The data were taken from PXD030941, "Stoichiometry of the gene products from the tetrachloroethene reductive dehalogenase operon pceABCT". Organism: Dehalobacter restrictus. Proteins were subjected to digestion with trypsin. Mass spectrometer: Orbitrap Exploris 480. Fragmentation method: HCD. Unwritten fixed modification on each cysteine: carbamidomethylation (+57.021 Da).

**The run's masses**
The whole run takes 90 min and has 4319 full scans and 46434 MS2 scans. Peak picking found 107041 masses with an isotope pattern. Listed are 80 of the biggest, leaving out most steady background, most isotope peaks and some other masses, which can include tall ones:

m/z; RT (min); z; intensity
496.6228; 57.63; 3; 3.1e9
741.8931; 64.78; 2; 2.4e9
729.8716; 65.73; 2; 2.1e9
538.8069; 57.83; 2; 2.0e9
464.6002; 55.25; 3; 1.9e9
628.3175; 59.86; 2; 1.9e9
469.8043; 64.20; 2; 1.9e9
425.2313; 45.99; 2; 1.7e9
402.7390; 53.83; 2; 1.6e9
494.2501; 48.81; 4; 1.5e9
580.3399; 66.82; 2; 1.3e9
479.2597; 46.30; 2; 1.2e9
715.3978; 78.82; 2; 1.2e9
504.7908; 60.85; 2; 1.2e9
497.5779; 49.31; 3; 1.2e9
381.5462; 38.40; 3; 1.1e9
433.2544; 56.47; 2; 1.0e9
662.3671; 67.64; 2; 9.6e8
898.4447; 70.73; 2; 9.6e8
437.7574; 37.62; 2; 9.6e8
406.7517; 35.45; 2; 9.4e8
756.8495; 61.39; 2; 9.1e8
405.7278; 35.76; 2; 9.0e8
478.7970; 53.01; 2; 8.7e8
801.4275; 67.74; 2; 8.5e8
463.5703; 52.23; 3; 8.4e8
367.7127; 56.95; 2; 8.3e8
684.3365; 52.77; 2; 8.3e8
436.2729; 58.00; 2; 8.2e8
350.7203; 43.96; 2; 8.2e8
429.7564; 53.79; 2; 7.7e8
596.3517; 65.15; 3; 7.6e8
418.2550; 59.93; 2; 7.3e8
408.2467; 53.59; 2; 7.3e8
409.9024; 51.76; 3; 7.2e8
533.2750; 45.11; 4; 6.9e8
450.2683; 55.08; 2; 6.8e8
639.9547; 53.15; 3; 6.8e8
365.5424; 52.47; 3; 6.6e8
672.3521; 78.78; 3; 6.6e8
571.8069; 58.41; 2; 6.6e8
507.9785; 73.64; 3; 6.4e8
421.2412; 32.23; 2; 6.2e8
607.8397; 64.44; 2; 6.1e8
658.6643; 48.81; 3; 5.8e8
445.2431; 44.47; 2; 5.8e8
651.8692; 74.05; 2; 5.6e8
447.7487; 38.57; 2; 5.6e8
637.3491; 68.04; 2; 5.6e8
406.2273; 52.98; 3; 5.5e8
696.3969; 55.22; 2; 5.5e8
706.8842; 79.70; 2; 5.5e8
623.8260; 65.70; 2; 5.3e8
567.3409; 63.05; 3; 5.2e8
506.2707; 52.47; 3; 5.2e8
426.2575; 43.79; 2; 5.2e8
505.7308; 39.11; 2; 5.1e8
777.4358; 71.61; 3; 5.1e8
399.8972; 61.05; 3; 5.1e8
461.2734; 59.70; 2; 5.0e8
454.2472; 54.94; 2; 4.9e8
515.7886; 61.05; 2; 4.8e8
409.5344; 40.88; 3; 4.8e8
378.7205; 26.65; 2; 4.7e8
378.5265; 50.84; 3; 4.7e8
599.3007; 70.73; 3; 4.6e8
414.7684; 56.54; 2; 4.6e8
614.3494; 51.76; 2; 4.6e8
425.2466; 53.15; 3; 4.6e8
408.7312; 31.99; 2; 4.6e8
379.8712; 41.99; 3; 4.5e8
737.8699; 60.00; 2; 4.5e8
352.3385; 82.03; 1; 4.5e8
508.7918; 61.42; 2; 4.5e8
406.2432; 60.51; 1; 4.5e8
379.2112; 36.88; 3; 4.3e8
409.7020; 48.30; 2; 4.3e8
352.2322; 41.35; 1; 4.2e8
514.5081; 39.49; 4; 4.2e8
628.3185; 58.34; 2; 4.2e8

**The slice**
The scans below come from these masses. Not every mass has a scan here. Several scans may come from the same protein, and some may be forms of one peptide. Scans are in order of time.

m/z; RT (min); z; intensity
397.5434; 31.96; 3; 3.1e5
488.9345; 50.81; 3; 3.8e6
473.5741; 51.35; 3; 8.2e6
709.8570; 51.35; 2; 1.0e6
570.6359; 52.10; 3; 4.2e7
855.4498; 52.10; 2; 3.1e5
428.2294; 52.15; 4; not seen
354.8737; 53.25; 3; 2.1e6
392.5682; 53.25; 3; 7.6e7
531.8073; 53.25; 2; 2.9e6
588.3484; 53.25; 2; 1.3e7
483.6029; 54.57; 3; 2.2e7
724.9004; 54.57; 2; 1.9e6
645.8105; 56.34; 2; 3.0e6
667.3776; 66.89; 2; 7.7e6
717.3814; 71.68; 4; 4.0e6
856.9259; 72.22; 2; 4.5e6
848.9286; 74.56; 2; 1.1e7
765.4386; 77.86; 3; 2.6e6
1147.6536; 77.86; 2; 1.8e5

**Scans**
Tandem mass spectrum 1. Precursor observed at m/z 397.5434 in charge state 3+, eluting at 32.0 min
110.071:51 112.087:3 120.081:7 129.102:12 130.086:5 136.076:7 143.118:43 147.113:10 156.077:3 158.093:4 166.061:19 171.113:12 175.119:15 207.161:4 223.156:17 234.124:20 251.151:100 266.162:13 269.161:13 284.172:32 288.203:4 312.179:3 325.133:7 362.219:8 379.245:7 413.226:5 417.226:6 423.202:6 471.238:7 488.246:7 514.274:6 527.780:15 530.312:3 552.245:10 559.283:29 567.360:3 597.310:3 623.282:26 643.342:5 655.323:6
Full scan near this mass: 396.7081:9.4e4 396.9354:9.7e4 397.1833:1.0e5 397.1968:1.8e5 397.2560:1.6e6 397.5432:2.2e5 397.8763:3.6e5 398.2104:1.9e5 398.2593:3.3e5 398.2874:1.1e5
Ions assigned: 110.071 (imm. H), 175.119 (y1), 514.274 (y4), 417.226 (b3), 413.226 (y3), 158.093 (y1-NH3), 530.312 (b4), 112.087 (imm. R-NH3), 597.310 (y5-CH4SO), 312.179 (y2)
Putative peptide: RM[Oxidation]ILM[Oxidation]TTHR
Match confidence: high, 85%
Lower-ranked matches: n/a

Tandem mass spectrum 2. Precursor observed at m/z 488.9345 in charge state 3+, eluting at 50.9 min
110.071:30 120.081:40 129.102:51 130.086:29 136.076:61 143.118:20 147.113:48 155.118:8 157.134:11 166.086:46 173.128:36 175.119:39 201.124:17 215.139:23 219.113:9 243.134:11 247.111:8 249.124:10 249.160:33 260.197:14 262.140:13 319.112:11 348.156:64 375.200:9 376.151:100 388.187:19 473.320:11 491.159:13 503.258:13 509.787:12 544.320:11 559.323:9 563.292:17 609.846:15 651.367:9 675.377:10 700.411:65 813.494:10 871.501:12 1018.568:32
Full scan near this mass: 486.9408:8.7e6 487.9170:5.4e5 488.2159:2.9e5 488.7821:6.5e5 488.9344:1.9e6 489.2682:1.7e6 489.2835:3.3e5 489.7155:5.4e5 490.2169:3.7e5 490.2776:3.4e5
Ions assigned: 348.156 (b3), 129.102 (y1-H2O), 147.113 (y1), 120.081 (imm. F), 1018.568 (y9), 130.086 (y1-NH3), 609.846 (y11++), 260.197 (y2), 503.258 (b9++), 509.787 (y9++), 871.501 (y8), 559.323 (y10++), 219.113 (a2), 247.111 (b2)
Putative peptide: VM[Oxidation]TVFGTRPEAIK
Match confidence: very high, 99%
Lower-ranked matches: n/a

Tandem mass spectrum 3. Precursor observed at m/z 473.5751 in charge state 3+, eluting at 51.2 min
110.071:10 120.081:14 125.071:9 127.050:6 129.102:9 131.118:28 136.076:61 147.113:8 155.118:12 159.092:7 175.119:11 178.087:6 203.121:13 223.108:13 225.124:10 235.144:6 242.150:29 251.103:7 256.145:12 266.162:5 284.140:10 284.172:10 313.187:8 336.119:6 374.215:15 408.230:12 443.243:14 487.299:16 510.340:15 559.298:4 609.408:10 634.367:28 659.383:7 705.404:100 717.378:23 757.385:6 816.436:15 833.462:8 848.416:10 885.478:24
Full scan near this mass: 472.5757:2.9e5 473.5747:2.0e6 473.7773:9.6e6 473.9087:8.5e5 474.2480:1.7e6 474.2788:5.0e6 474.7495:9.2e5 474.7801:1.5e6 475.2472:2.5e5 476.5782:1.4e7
Ions assigned: 136.076 (imm. Y), 885.478 (y7), 443.243 (y7++), 223.108 (a2), 129.102 (y1-H2O), 147.113 (y1), 159.092 (imm. W), 251.103 (b2), 659.383 (y5)
Putative peptide: YSPWPEEINRK
Match confidence: high, 90%
Lower-ranked matches: n/a

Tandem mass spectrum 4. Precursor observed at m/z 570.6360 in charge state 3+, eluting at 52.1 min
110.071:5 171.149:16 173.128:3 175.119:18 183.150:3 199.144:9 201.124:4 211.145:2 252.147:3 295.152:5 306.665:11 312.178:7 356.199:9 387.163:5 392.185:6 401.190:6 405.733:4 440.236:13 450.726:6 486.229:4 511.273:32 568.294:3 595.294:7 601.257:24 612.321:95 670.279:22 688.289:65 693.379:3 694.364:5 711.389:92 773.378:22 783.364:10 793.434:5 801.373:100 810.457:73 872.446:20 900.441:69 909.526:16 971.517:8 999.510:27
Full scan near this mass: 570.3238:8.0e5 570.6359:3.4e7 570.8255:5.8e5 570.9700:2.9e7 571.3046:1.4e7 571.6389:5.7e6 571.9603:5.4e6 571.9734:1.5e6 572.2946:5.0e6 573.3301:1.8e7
Ions assigned: 801.373 (b7), 612.321 (y5), 711.389 (y6), 810.457 (y7), 900.441 (b8), 688.289 (b6), 511.273 (y4), 999.510 (b9), 601.257 (b5), 773.378 (a7), 670.279 (b6-H2O), 872.446 (a8), 175.119 (y1), 909.526 (y8), 171.149 (internal VV-CO), 440.236 (y3), 306.665 (y5++), 783.364 (b7-H2O), 199.144 (internal VV), 356.199 (y6++), 971.517 (a9), 312.178 (y2), 595.294 (y5-NH3), 392.185 (b7-H2O++), 450.726 (b8++), 401.190 (b7++), 793.434 (y7-NH3), 295.152 (y2-NH3), 387.163 (b3), 694.364 (y6-NH3), 110.071 (imm. H), 405.733 (y7++), 201.124 (internal SL), 486.229 (b4), 173.128 (internal SL-CO), 693.379 (y6-H2O)
Putative peptide: RDDVDSLVVVTAQHR
Match confidence: very high, 99%
Lower-ranked matches: n/a

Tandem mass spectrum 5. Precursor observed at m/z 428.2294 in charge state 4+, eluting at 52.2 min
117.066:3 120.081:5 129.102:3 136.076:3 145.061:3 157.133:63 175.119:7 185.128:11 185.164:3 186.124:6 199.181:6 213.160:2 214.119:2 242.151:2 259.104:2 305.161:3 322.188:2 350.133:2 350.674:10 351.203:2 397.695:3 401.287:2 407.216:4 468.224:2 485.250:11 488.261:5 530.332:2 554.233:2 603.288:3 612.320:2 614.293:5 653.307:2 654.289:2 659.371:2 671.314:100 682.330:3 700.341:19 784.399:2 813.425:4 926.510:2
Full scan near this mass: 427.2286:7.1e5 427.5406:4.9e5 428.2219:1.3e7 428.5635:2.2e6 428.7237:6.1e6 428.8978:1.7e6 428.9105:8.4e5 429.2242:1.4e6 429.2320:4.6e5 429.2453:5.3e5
Ions assigned: 175.119 (y1), 468.224 (b4-H2O), 612.320 (y5)
Putative peptide: RDDVDSLVVVTAQHR
Match confidence: low, 60%
Lower-ranked matches: n/a

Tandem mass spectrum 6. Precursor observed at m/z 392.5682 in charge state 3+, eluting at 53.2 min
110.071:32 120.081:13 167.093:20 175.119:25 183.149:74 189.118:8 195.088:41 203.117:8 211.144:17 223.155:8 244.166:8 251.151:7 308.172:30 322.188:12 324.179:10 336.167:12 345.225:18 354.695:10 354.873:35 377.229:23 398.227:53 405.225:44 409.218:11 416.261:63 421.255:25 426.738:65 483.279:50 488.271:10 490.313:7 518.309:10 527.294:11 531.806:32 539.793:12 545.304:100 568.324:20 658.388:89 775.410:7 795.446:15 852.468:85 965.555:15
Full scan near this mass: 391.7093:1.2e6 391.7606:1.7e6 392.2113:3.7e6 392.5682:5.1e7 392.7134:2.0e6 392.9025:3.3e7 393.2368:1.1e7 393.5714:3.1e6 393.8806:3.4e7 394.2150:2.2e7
Ions assigned: 545.304 (y5), 658.388 (y6), 852.468 (y8), 183.149 (a2), 426.738 (y8++), 416.261 (y4), 398.227 (y7++), 483.279 (y9++), 405.225 (internal PIGH), 195.088 (internal GH), 354.873 (y10+++), 110.071 (imm. H), 531.806 (y10++), 308.172 (internal IGH), 175.119 (y1), 421.255 (internal IGHI), 167.093 (internal GH-CO), 345.225 (y3), 211.144 (b2), 965.555 (y9), 795.446 (y7), 527.294 (y5-H2O), 518.309 (b5), 223.155 (internal HI-CO), 490.313 (a5), 251.151 (internal HI)
Putative peptide: IPIGHIEAGLR
Match confidence: very high, 99%
Lower-ranked matches: n/a

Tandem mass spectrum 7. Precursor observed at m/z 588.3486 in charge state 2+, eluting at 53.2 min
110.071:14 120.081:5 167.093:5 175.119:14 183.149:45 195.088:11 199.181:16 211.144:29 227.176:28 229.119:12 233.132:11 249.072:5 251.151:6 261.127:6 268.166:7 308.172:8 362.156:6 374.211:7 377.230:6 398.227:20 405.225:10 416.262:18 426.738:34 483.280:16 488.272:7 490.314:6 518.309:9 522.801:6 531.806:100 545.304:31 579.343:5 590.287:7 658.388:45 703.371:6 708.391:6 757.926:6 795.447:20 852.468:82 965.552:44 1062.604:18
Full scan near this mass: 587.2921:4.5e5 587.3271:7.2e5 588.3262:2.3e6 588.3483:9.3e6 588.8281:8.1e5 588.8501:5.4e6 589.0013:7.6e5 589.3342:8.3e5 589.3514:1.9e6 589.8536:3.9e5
Same neutral mass as scan 6, at another charge and at about the same time. Shared peaks include scan 6's y6, y7, y7++, y8, y8++, y9, y9++ and y10++.
Ions assigned: 531.806 (y10++), 852.468 (y8), 183.149 (a2), 658.388 (y6), 965.552 (y9), 426.738 (y8++), 545.304 (y5), 211.144 (b2), 398.227 (y7++), 795.447 (y7), 1062.604 (y10), 416.262 (y4), 483.280 (y9++), 175.119 (y1), 110.071 (imm. H), 195.088 (internal GH), 405.225 (internal PIGH), 518.309 (b5), 308.172 (internal IGH), 268.166 (internal PIG), 251.151 (internal HI), 490.314 (a5), 522.801 (y10-H2O++), 579.343 (parent-H2O++), 167.093 (internal GH-CO)
Putative peptide: IPIGHIEAGLR
Match confidence: very high, 99%
Lower-ranked matches: n/a

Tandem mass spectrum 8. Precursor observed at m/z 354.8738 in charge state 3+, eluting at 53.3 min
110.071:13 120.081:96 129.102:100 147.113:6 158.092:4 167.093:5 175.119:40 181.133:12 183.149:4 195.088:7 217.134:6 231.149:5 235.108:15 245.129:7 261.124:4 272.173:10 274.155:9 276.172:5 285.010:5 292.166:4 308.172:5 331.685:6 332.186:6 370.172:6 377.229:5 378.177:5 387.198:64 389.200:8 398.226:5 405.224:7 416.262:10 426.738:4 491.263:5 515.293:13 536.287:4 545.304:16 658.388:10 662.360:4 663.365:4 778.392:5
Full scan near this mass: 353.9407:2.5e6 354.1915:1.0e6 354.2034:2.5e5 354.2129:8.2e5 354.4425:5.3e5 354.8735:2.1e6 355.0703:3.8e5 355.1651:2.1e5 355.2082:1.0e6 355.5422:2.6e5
Compared with scan 7, this peptide measures about 113.08 Da lighter. The two peak together, so the shorter may have broken off the longer in the ion source. Recurring here: scan 7's y1, y4, y5, y6, y7++ and y8++. Shifted by that mass: scan 7's b5 to 405.224 (b4 here).
Ions assigned: 175.119 (y1), 545.304 (y5), 110.071 (imm. H), 658.388 (y6), 416.262 (y4), 405.224 (b4), 308.172 (internal IGH), 398.226 (y7++), 377.229 (a4), 158.092 (y1-NH3), 426.738 (y8++), 183.149 (a2)
Putative peptide: PIGHIEAGLR
Match confidence: very high, 99%
Lower-ranked matches: n/a

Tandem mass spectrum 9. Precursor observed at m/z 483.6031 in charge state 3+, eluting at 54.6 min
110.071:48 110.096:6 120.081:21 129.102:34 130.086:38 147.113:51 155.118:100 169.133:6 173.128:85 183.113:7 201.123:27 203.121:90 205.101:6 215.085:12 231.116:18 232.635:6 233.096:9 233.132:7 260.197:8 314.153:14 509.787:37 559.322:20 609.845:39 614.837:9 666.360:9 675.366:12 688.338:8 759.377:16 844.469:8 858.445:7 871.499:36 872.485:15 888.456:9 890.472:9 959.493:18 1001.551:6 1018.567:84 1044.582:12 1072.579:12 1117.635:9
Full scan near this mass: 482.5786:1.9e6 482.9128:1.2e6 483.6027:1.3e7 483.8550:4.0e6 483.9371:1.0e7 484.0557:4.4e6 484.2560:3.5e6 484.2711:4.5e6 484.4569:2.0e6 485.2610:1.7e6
Compared with scan 2, this peptide measures about 15.99 Da lighter. Recurring here: scan 2's y1, y2, y8, y9, y9++, y10++ and y11++. Moved by the same mass: scan 2's b2 to 231.116.
Ions assigned: 203.121 (a2), 173.128 (internal TV-CO), 1018.567 (y9), 147.113 (y1), 609.845 (y11++), 130.086 (y1-NH3), 509.787 (y9++), 871.499 (y8), 129.102 (y1-H2O), 201.123 (internal TV), 120.081 (imm. F), 559.322 (y10++), 231.116 (b2), 314.153 (b3-H2O), 675.366 (y12++), 215.085 (internal MT-H2O), 233.096 (internal MT), 666.360 (y12-H2O++), 1117.635 (y10), 260.197 (y2), 183.113 (internal TV-H2O), 205.101 (internal MT-CO)
Putative peptide: VMTVFGTRPEAIK
Match confidence: very high, 99%
Lower-ranked matches: n/a

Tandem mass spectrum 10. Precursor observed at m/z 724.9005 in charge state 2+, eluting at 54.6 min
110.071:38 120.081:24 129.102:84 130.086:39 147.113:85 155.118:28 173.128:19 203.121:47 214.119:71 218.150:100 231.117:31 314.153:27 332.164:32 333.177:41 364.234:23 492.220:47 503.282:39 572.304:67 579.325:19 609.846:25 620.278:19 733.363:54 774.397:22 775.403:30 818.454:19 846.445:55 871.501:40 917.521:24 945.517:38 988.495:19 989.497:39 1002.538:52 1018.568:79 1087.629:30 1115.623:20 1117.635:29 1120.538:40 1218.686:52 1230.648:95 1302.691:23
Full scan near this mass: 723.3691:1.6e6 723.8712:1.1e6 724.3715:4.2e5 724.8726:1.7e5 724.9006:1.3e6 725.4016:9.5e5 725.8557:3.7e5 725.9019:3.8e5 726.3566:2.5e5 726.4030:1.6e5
The same neutral mass as scan 9, in a different charge state and at about the same time. Shared peaks include that scan's b2, y1, y8, y9, y10 and y11++.
Ions assigned: 147.113 (y1), 129.102 (y1-H2O), 1018.568 (y9), 1218.686 (y11), 203.121 (a2), 871.501 (y8), 130.086 (y1-NH3), 332.164 (b3), 231.117 (b2), 1117.635 (y10), 314.153 (b3-H2O), 609.846 (y11++), 120.081 (imm. F), 1302.691 (b12)
Putative peptide: VMTVFGTRPEAIK
Match confidence: high, 90%
Lower-ranked matches: n/a
Further peaks fit a co-eluting peptide: RYGDQIIVGIDAK/2 at m/z 724.40, with 218.150 (y2), 333.177 (y3), 492.220 (b4), 503.282 (y5), 620.278 (b5), 733.363 (b6), 846.445 (b7), 945.517 (b8), 1002.538 (b9), 1115.623 (b10), 1230.648 (b11)

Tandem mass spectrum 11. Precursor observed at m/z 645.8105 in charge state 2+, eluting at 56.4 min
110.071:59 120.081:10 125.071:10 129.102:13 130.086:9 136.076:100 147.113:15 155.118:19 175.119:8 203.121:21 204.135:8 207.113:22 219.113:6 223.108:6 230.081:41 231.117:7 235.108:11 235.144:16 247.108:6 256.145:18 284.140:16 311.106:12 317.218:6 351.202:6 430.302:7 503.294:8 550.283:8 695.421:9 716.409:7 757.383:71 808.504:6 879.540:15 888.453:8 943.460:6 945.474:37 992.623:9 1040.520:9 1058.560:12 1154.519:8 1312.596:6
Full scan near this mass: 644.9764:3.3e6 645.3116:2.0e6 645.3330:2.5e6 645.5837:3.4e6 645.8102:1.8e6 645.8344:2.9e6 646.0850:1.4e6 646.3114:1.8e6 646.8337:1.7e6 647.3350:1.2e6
Ions assigned: 136.076 (imm. Y), 757.383 (y6), 1040.520 (y8), 175.119 (y1), 943.460 (y7), 223.108 (a2)
Putative peptide: YSPWPEEINR
Match confidence: high, 90%
Lower-ranked matches: n/a

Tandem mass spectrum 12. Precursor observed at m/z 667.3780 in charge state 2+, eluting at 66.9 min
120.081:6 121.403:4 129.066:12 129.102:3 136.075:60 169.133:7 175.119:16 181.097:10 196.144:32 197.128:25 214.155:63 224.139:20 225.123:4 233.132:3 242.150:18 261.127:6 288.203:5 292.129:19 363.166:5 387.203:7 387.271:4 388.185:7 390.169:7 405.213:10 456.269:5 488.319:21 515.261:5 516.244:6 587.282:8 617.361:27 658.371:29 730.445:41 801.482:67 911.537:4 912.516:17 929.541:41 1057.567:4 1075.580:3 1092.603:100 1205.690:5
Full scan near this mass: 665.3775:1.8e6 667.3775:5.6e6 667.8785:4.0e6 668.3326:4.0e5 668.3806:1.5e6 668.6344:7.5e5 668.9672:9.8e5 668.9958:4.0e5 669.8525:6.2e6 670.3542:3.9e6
Ions assigned: 1092.603 (y9), 801.482 (y7), 214.155 (a2), 136.075 (imm. Y), 730.445 (y6), 929.541 (y8), 658.371 (parent-H2O++), 617.361 (y5), 488.319 (y4), 224.139 (b2-H2O), 292.129 (internal YQ), 242.150 (b2), 912.516 (y8-NH3), 175.119 (y1), 405.213 (b3), 587.282 (b5-NH3), 387.203 (b3-H2O), 388.185 (b3-NH3), 516.244 (b4-NH3), 515.261 (b4-H2O), 363.166 (internal YQA), 456.269 (y8-H2O++), 288.203 (y2), 1205.690 (y10), 387.271 (y3), 911.537 (y8-H2O), 225.123 (b2-NH3), 1075.580 (y9-NH3)
Putative peptide: QIYQALETVLR
Match confidence: very high, 99%
Lower-ranked matches: n/a

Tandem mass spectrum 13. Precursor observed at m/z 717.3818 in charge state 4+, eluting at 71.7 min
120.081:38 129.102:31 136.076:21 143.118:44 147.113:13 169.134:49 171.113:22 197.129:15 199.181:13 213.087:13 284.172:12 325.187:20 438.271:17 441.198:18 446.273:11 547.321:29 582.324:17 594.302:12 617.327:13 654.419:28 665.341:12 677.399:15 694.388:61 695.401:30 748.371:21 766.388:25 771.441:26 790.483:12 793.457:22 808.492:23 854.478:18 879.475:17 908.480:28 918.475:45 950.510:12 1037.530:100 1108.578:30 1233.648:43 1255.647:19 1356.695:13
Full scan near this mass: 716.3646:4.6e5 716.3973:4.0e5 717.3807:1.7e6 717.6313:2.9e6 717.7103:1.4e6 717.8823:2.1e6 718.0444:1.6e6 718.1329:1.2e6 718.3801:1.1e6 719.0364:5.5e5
Ions assigned: 120.081 (imm. F), 129.102 (y1-H2O), 1108.578 (y10), 766.388 (y6), 808.492 (b7), 748.371 (y6-H2O), 136.076 (imm. Y), 325.187 (internal PNL), 1255.647 (y11), 438.271 (internal PNLI), 879.475 (y7), 582.324 (b5), 677.399 (b6-H2O), 1356.695 (y12), 147.113 (y1), 950.510 (y8), 284.172 (y2), 790.483 (b7-H2O), 594.302 (y4), 665.341 (y5)
Putative peptide: EKPNLILVQGDTTTTFASALTAFYHK
Match confidence: very high, 99%
Lower-ranked matches: n/a

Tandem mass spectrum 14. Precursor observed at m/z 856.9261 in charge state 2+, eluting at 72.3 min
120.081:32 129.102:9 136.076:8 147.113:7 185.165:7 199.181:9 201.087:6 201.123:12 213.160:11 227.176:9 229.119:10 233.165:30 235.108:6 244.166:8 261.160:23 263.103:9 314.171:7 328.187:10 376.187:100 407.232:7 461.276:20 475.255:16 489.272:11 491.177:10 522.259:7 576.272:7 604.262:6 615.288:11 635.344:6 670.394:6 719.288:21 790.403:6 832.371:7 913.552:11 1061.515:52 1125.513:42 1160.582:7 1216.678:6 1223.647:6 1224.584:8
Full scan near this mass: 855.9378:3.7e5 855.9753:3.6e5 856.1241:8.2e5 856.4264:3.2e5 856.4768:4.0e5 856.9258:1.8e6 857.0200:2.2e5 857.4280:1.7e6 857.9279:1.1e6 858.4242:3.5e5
Ions assigned: 376.187 (b3), 1061.515 (y9-CH4SO), 1125.513 (y9), 120.081 (imm. F), 233.165 (a2), 261.160 (b2), 719.288 (internal PDYDLD), 461.276 (a4), 475.255 (internal FDIV), 201.123 (internal DI-CO), 213.160 (internal IV), 489.272 (b4), 229.119 (internal DI), 491.177 (internal PDYD), 328.187 (internal DIV), 263.103 (internal FD), 129.102 (y1-H2O), 136.076 (imm. Y), 1224.584 (y10), 522.259 (y4), 407.232 (y3), 147.113 (y1), 1160.582 (y10-CH4SO), 185.165 (internal IV-CO), 235.108 (internal FD-CO), 604.262 (internal PDYDL), 635.344 (y5)
Putative peptide: LFDIVPDYDLDLM[Oxidation]K
Match confidence: very high, 99%
Lower-ranked matches: n/a

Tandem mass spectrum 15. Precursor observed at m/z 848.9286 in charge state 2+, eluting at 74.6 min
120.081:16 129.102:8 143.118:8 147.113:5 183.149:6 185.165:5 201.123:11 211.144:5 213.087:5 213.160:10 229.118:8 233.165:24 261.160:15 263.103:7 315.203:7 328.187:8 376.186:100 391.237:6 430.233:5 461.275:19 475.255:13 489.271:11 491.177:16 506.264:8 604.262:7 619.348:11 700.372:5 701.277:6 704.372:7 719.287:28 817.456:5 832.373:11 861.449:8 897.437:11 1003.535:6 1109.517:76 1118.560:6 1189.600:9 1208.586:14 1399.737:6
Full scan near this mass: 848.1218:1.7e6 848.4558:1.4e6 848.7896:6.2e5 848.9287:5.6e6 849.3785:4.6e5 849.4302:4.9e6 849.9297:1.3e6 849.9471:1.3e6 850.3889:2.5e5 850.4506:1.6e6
Relative to scan 14, the neutral mass is about 16.00 Da lighter. The peaks in common include scan 14's b2, b3, b4 and y1. Shifted by that mass: that scan's y3 to 391.237, y4 to 506.264, y5 to 619.348, y9 to 1109.517, y10 to 1208.586.
Ions assigned: 376.186 (b3), 1109.517 (y9), 719.287 (internal PDYDLD), 233.165 (a2), 461.275 (a4), 120.081 (imm. F), 491.177 (internal PDYD), 261.160 (b2), 1208.586 (y10), 475.255 (internal FDIV), 897.437 (y7), 201.123 (internal DI-CO), 619.348 (y5), 489.271 (b4), 213.160 (internal IV), 328.187 (internal DIV), 229.118 (internal DI), 506.264 (y4), 129.102 (y1-H2O), 604.262 (internal PDYDL), 263.103 (internal FD), 391.237 (y3), 213.087 (internal PD), 185.165 (internal IV-CO), 147.113 (y1)
Putative peptide: LFDIVPDYDLDLMK
Match confidence: very high, 99%
Lower-ranked matches: n/a

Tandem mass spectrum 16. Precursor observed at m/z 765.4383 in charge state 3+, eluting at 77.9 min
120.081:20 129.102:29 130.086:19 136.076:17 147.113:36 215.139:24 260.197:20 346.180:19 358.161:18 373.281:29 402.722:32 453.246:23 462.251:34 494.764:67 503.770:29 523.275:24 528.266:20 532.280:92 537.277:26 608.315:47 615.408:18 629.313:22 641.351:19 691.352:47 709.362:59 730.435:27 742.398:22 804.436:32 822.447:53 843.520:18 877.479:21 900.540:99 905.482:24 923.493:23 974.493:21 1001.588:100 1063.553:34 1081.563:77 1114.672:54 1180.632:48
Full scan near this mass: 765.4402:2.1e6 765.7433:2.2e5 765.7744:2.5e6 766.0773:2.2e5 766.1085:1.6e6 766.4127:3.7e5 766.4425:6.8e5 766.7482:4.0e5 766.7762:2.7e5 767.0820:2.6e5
Ions assigned: 1001.588 (y9), 900.540 (y8), 532.280 (b11-H2O++), 1081.563 (b11), 709.362 (b7), 1114.672 (y10), 822.447 (b8), 1180.632 (b12), 608.315 (b6), 691.352 (b7-H2O), 147.113 (y1), 462.251 (b9++), 1063.553 (b11-H2O), 804.436 (b8-H2O), 402.722 (b8-H2O++), 503.770 (b10-H2O++), 129.102 (y1-H2O), 373.281 (y3), 730.435 (y6), 537.277 (b5), 905.482 (b9-H2O), 215.139 (internal TL), 453.246 (b9-H2O++), 923.493 (b9), 260.197 (y2), 346.180 (b7-H2O++), 130.086 (y1-NH3), 615.408 (y5), 843.520 (y7), 358.161 (internal IDE)
Putative peptide: HGQTLATLTTGVLTGIDEILIK
Match confidence: very high, 99%
Lower-ranked matches: n/a

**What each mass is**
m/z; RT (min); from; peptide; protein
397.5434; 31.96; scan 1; RM[Oxidation]ILM[Oxidation]TTHR; UDP-N-acetylglucosamine 2-epimerase (non-hydrolyzing) (A0A857DL98)
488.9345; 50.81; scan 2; VM[Oxidation]TVFGTRPEAIK; UDP-N-acetylglucosamine 2-epimerase (non-hydrolyzing) (A0A857DL98)
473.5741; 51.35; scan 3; YSPWPEEINRK; UDP-N-acetylglucosamine 2-epimerase (non-hydrolyzing) (A0A857DL98)
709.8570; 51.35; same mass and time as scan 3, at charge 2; YSPWPEEINRK; UDP-N-acetylglucosamine 2-epimerase (non-hydrolyzing) (A0A857DL98)
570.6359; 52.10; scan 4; RDDVDSLVVVTAQHR; UDP-N-acetylglucosamine 2-epimerase (non-hydrolyzing) (A0A857DL98)
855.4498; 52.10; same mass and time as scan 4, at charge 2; RDDVDSLVVVTAQHR; UDP-N-acetylglucosamine 2-epimerase (non-hydrolyzing) (A0A857DL98)
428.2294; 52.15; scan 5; RDDVDSLVVVTAQHR (uncertain); UDP-N-acetylglucosamine 2-epimerase (non-hydrolyzing) (A0A857DL98), if the peptide is right
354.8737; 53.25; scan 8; PIGHIEAGLR; UDP-N-acetylglucosamine 2-epimerase (non-hydrolyzing) (A0A857DL98)
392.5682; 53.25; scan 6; IPIGHIEAGLR; UDP-N-acetylglucosamine 2-epimerase (non-hydrolyzing) (A0A857DL98)
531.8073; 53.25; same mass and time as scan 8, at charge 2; PIGHIEAGLR; UDP-N-acetylglucosamine 2-epimerase (non-hydrolyzing) (A0A857DL98)
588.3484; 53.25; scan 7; IPIGHIEAGLR; UDP-N-acetylglucosamine 2-epimerase (non-hydrolyzing) (A0A857DL98)
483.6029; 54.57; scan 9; VMTVFGTRPEAIK; UDP-N-acetylglucosamine 2-epimerase (non-hydrolyzing) (A0A857DL98)
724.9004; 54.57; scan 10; VMTVFGTRPEAIK; UDP-N-acetylglucosamine 2-epimerase (non-hydrolyzing) (A0A857DL98)
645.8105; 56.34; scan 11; YSPWPEEINR; UDP-N-acetylglucosamine 2-epimerase (non-hydrolyzing) (A0A857DL98)
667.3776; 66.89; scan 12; QIYQALETVLR; UDP-N-acetylglucosamine 2-epimerase (non-hydrolyzing) (A0A857DL98)
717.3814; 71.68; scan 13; EKPNLILVQGDTTTTFASALTAFYHK; UDP-N-acetylglucosamine 2-epimerase (non-hydrolyzing) (A0A857DL98)
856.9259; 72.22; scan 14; LFDIVPDYDLDLM[Oxidation]K; UDP-N-acetylglucosamine 2-epimerase (non-hydrolyzing) (A0A857DL98)
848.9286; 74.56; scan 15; LFDIVPDYDLDLMK; UDP-N-acetylglucosamine 2-epimerase (non-hydrolyzing) (A0A857DL98)
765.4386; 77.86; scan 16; HGQTLATLTTGVLTGIDEILIK; UDP-N-acetylglucosamine 2-epimerase (non-hydrolyzing) (A0A857DL98)
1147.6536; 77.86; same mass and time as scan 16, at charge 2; HGQTLATLTTGVLTGIDEILIK; UDP-N-acetylglucosamine 2-epimerase (non-hydrolyzing) (A0A857DL98)

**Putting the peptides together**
- Scans 1, 2, 3, 4, 6, 7, 8, 9, 10, 11, 12, 13, 14, 15 and 16: 11 peptides of UDP-N-acetylglucosamine 2-epimerase (non-hydrolyzing) (GQ588_14350, A0A857DL98). These scans cover residues 10-22, 33-47, 56-128, 133-143, 210-218 and 228-238 of its 395 residues. Scan 5 may belong here too.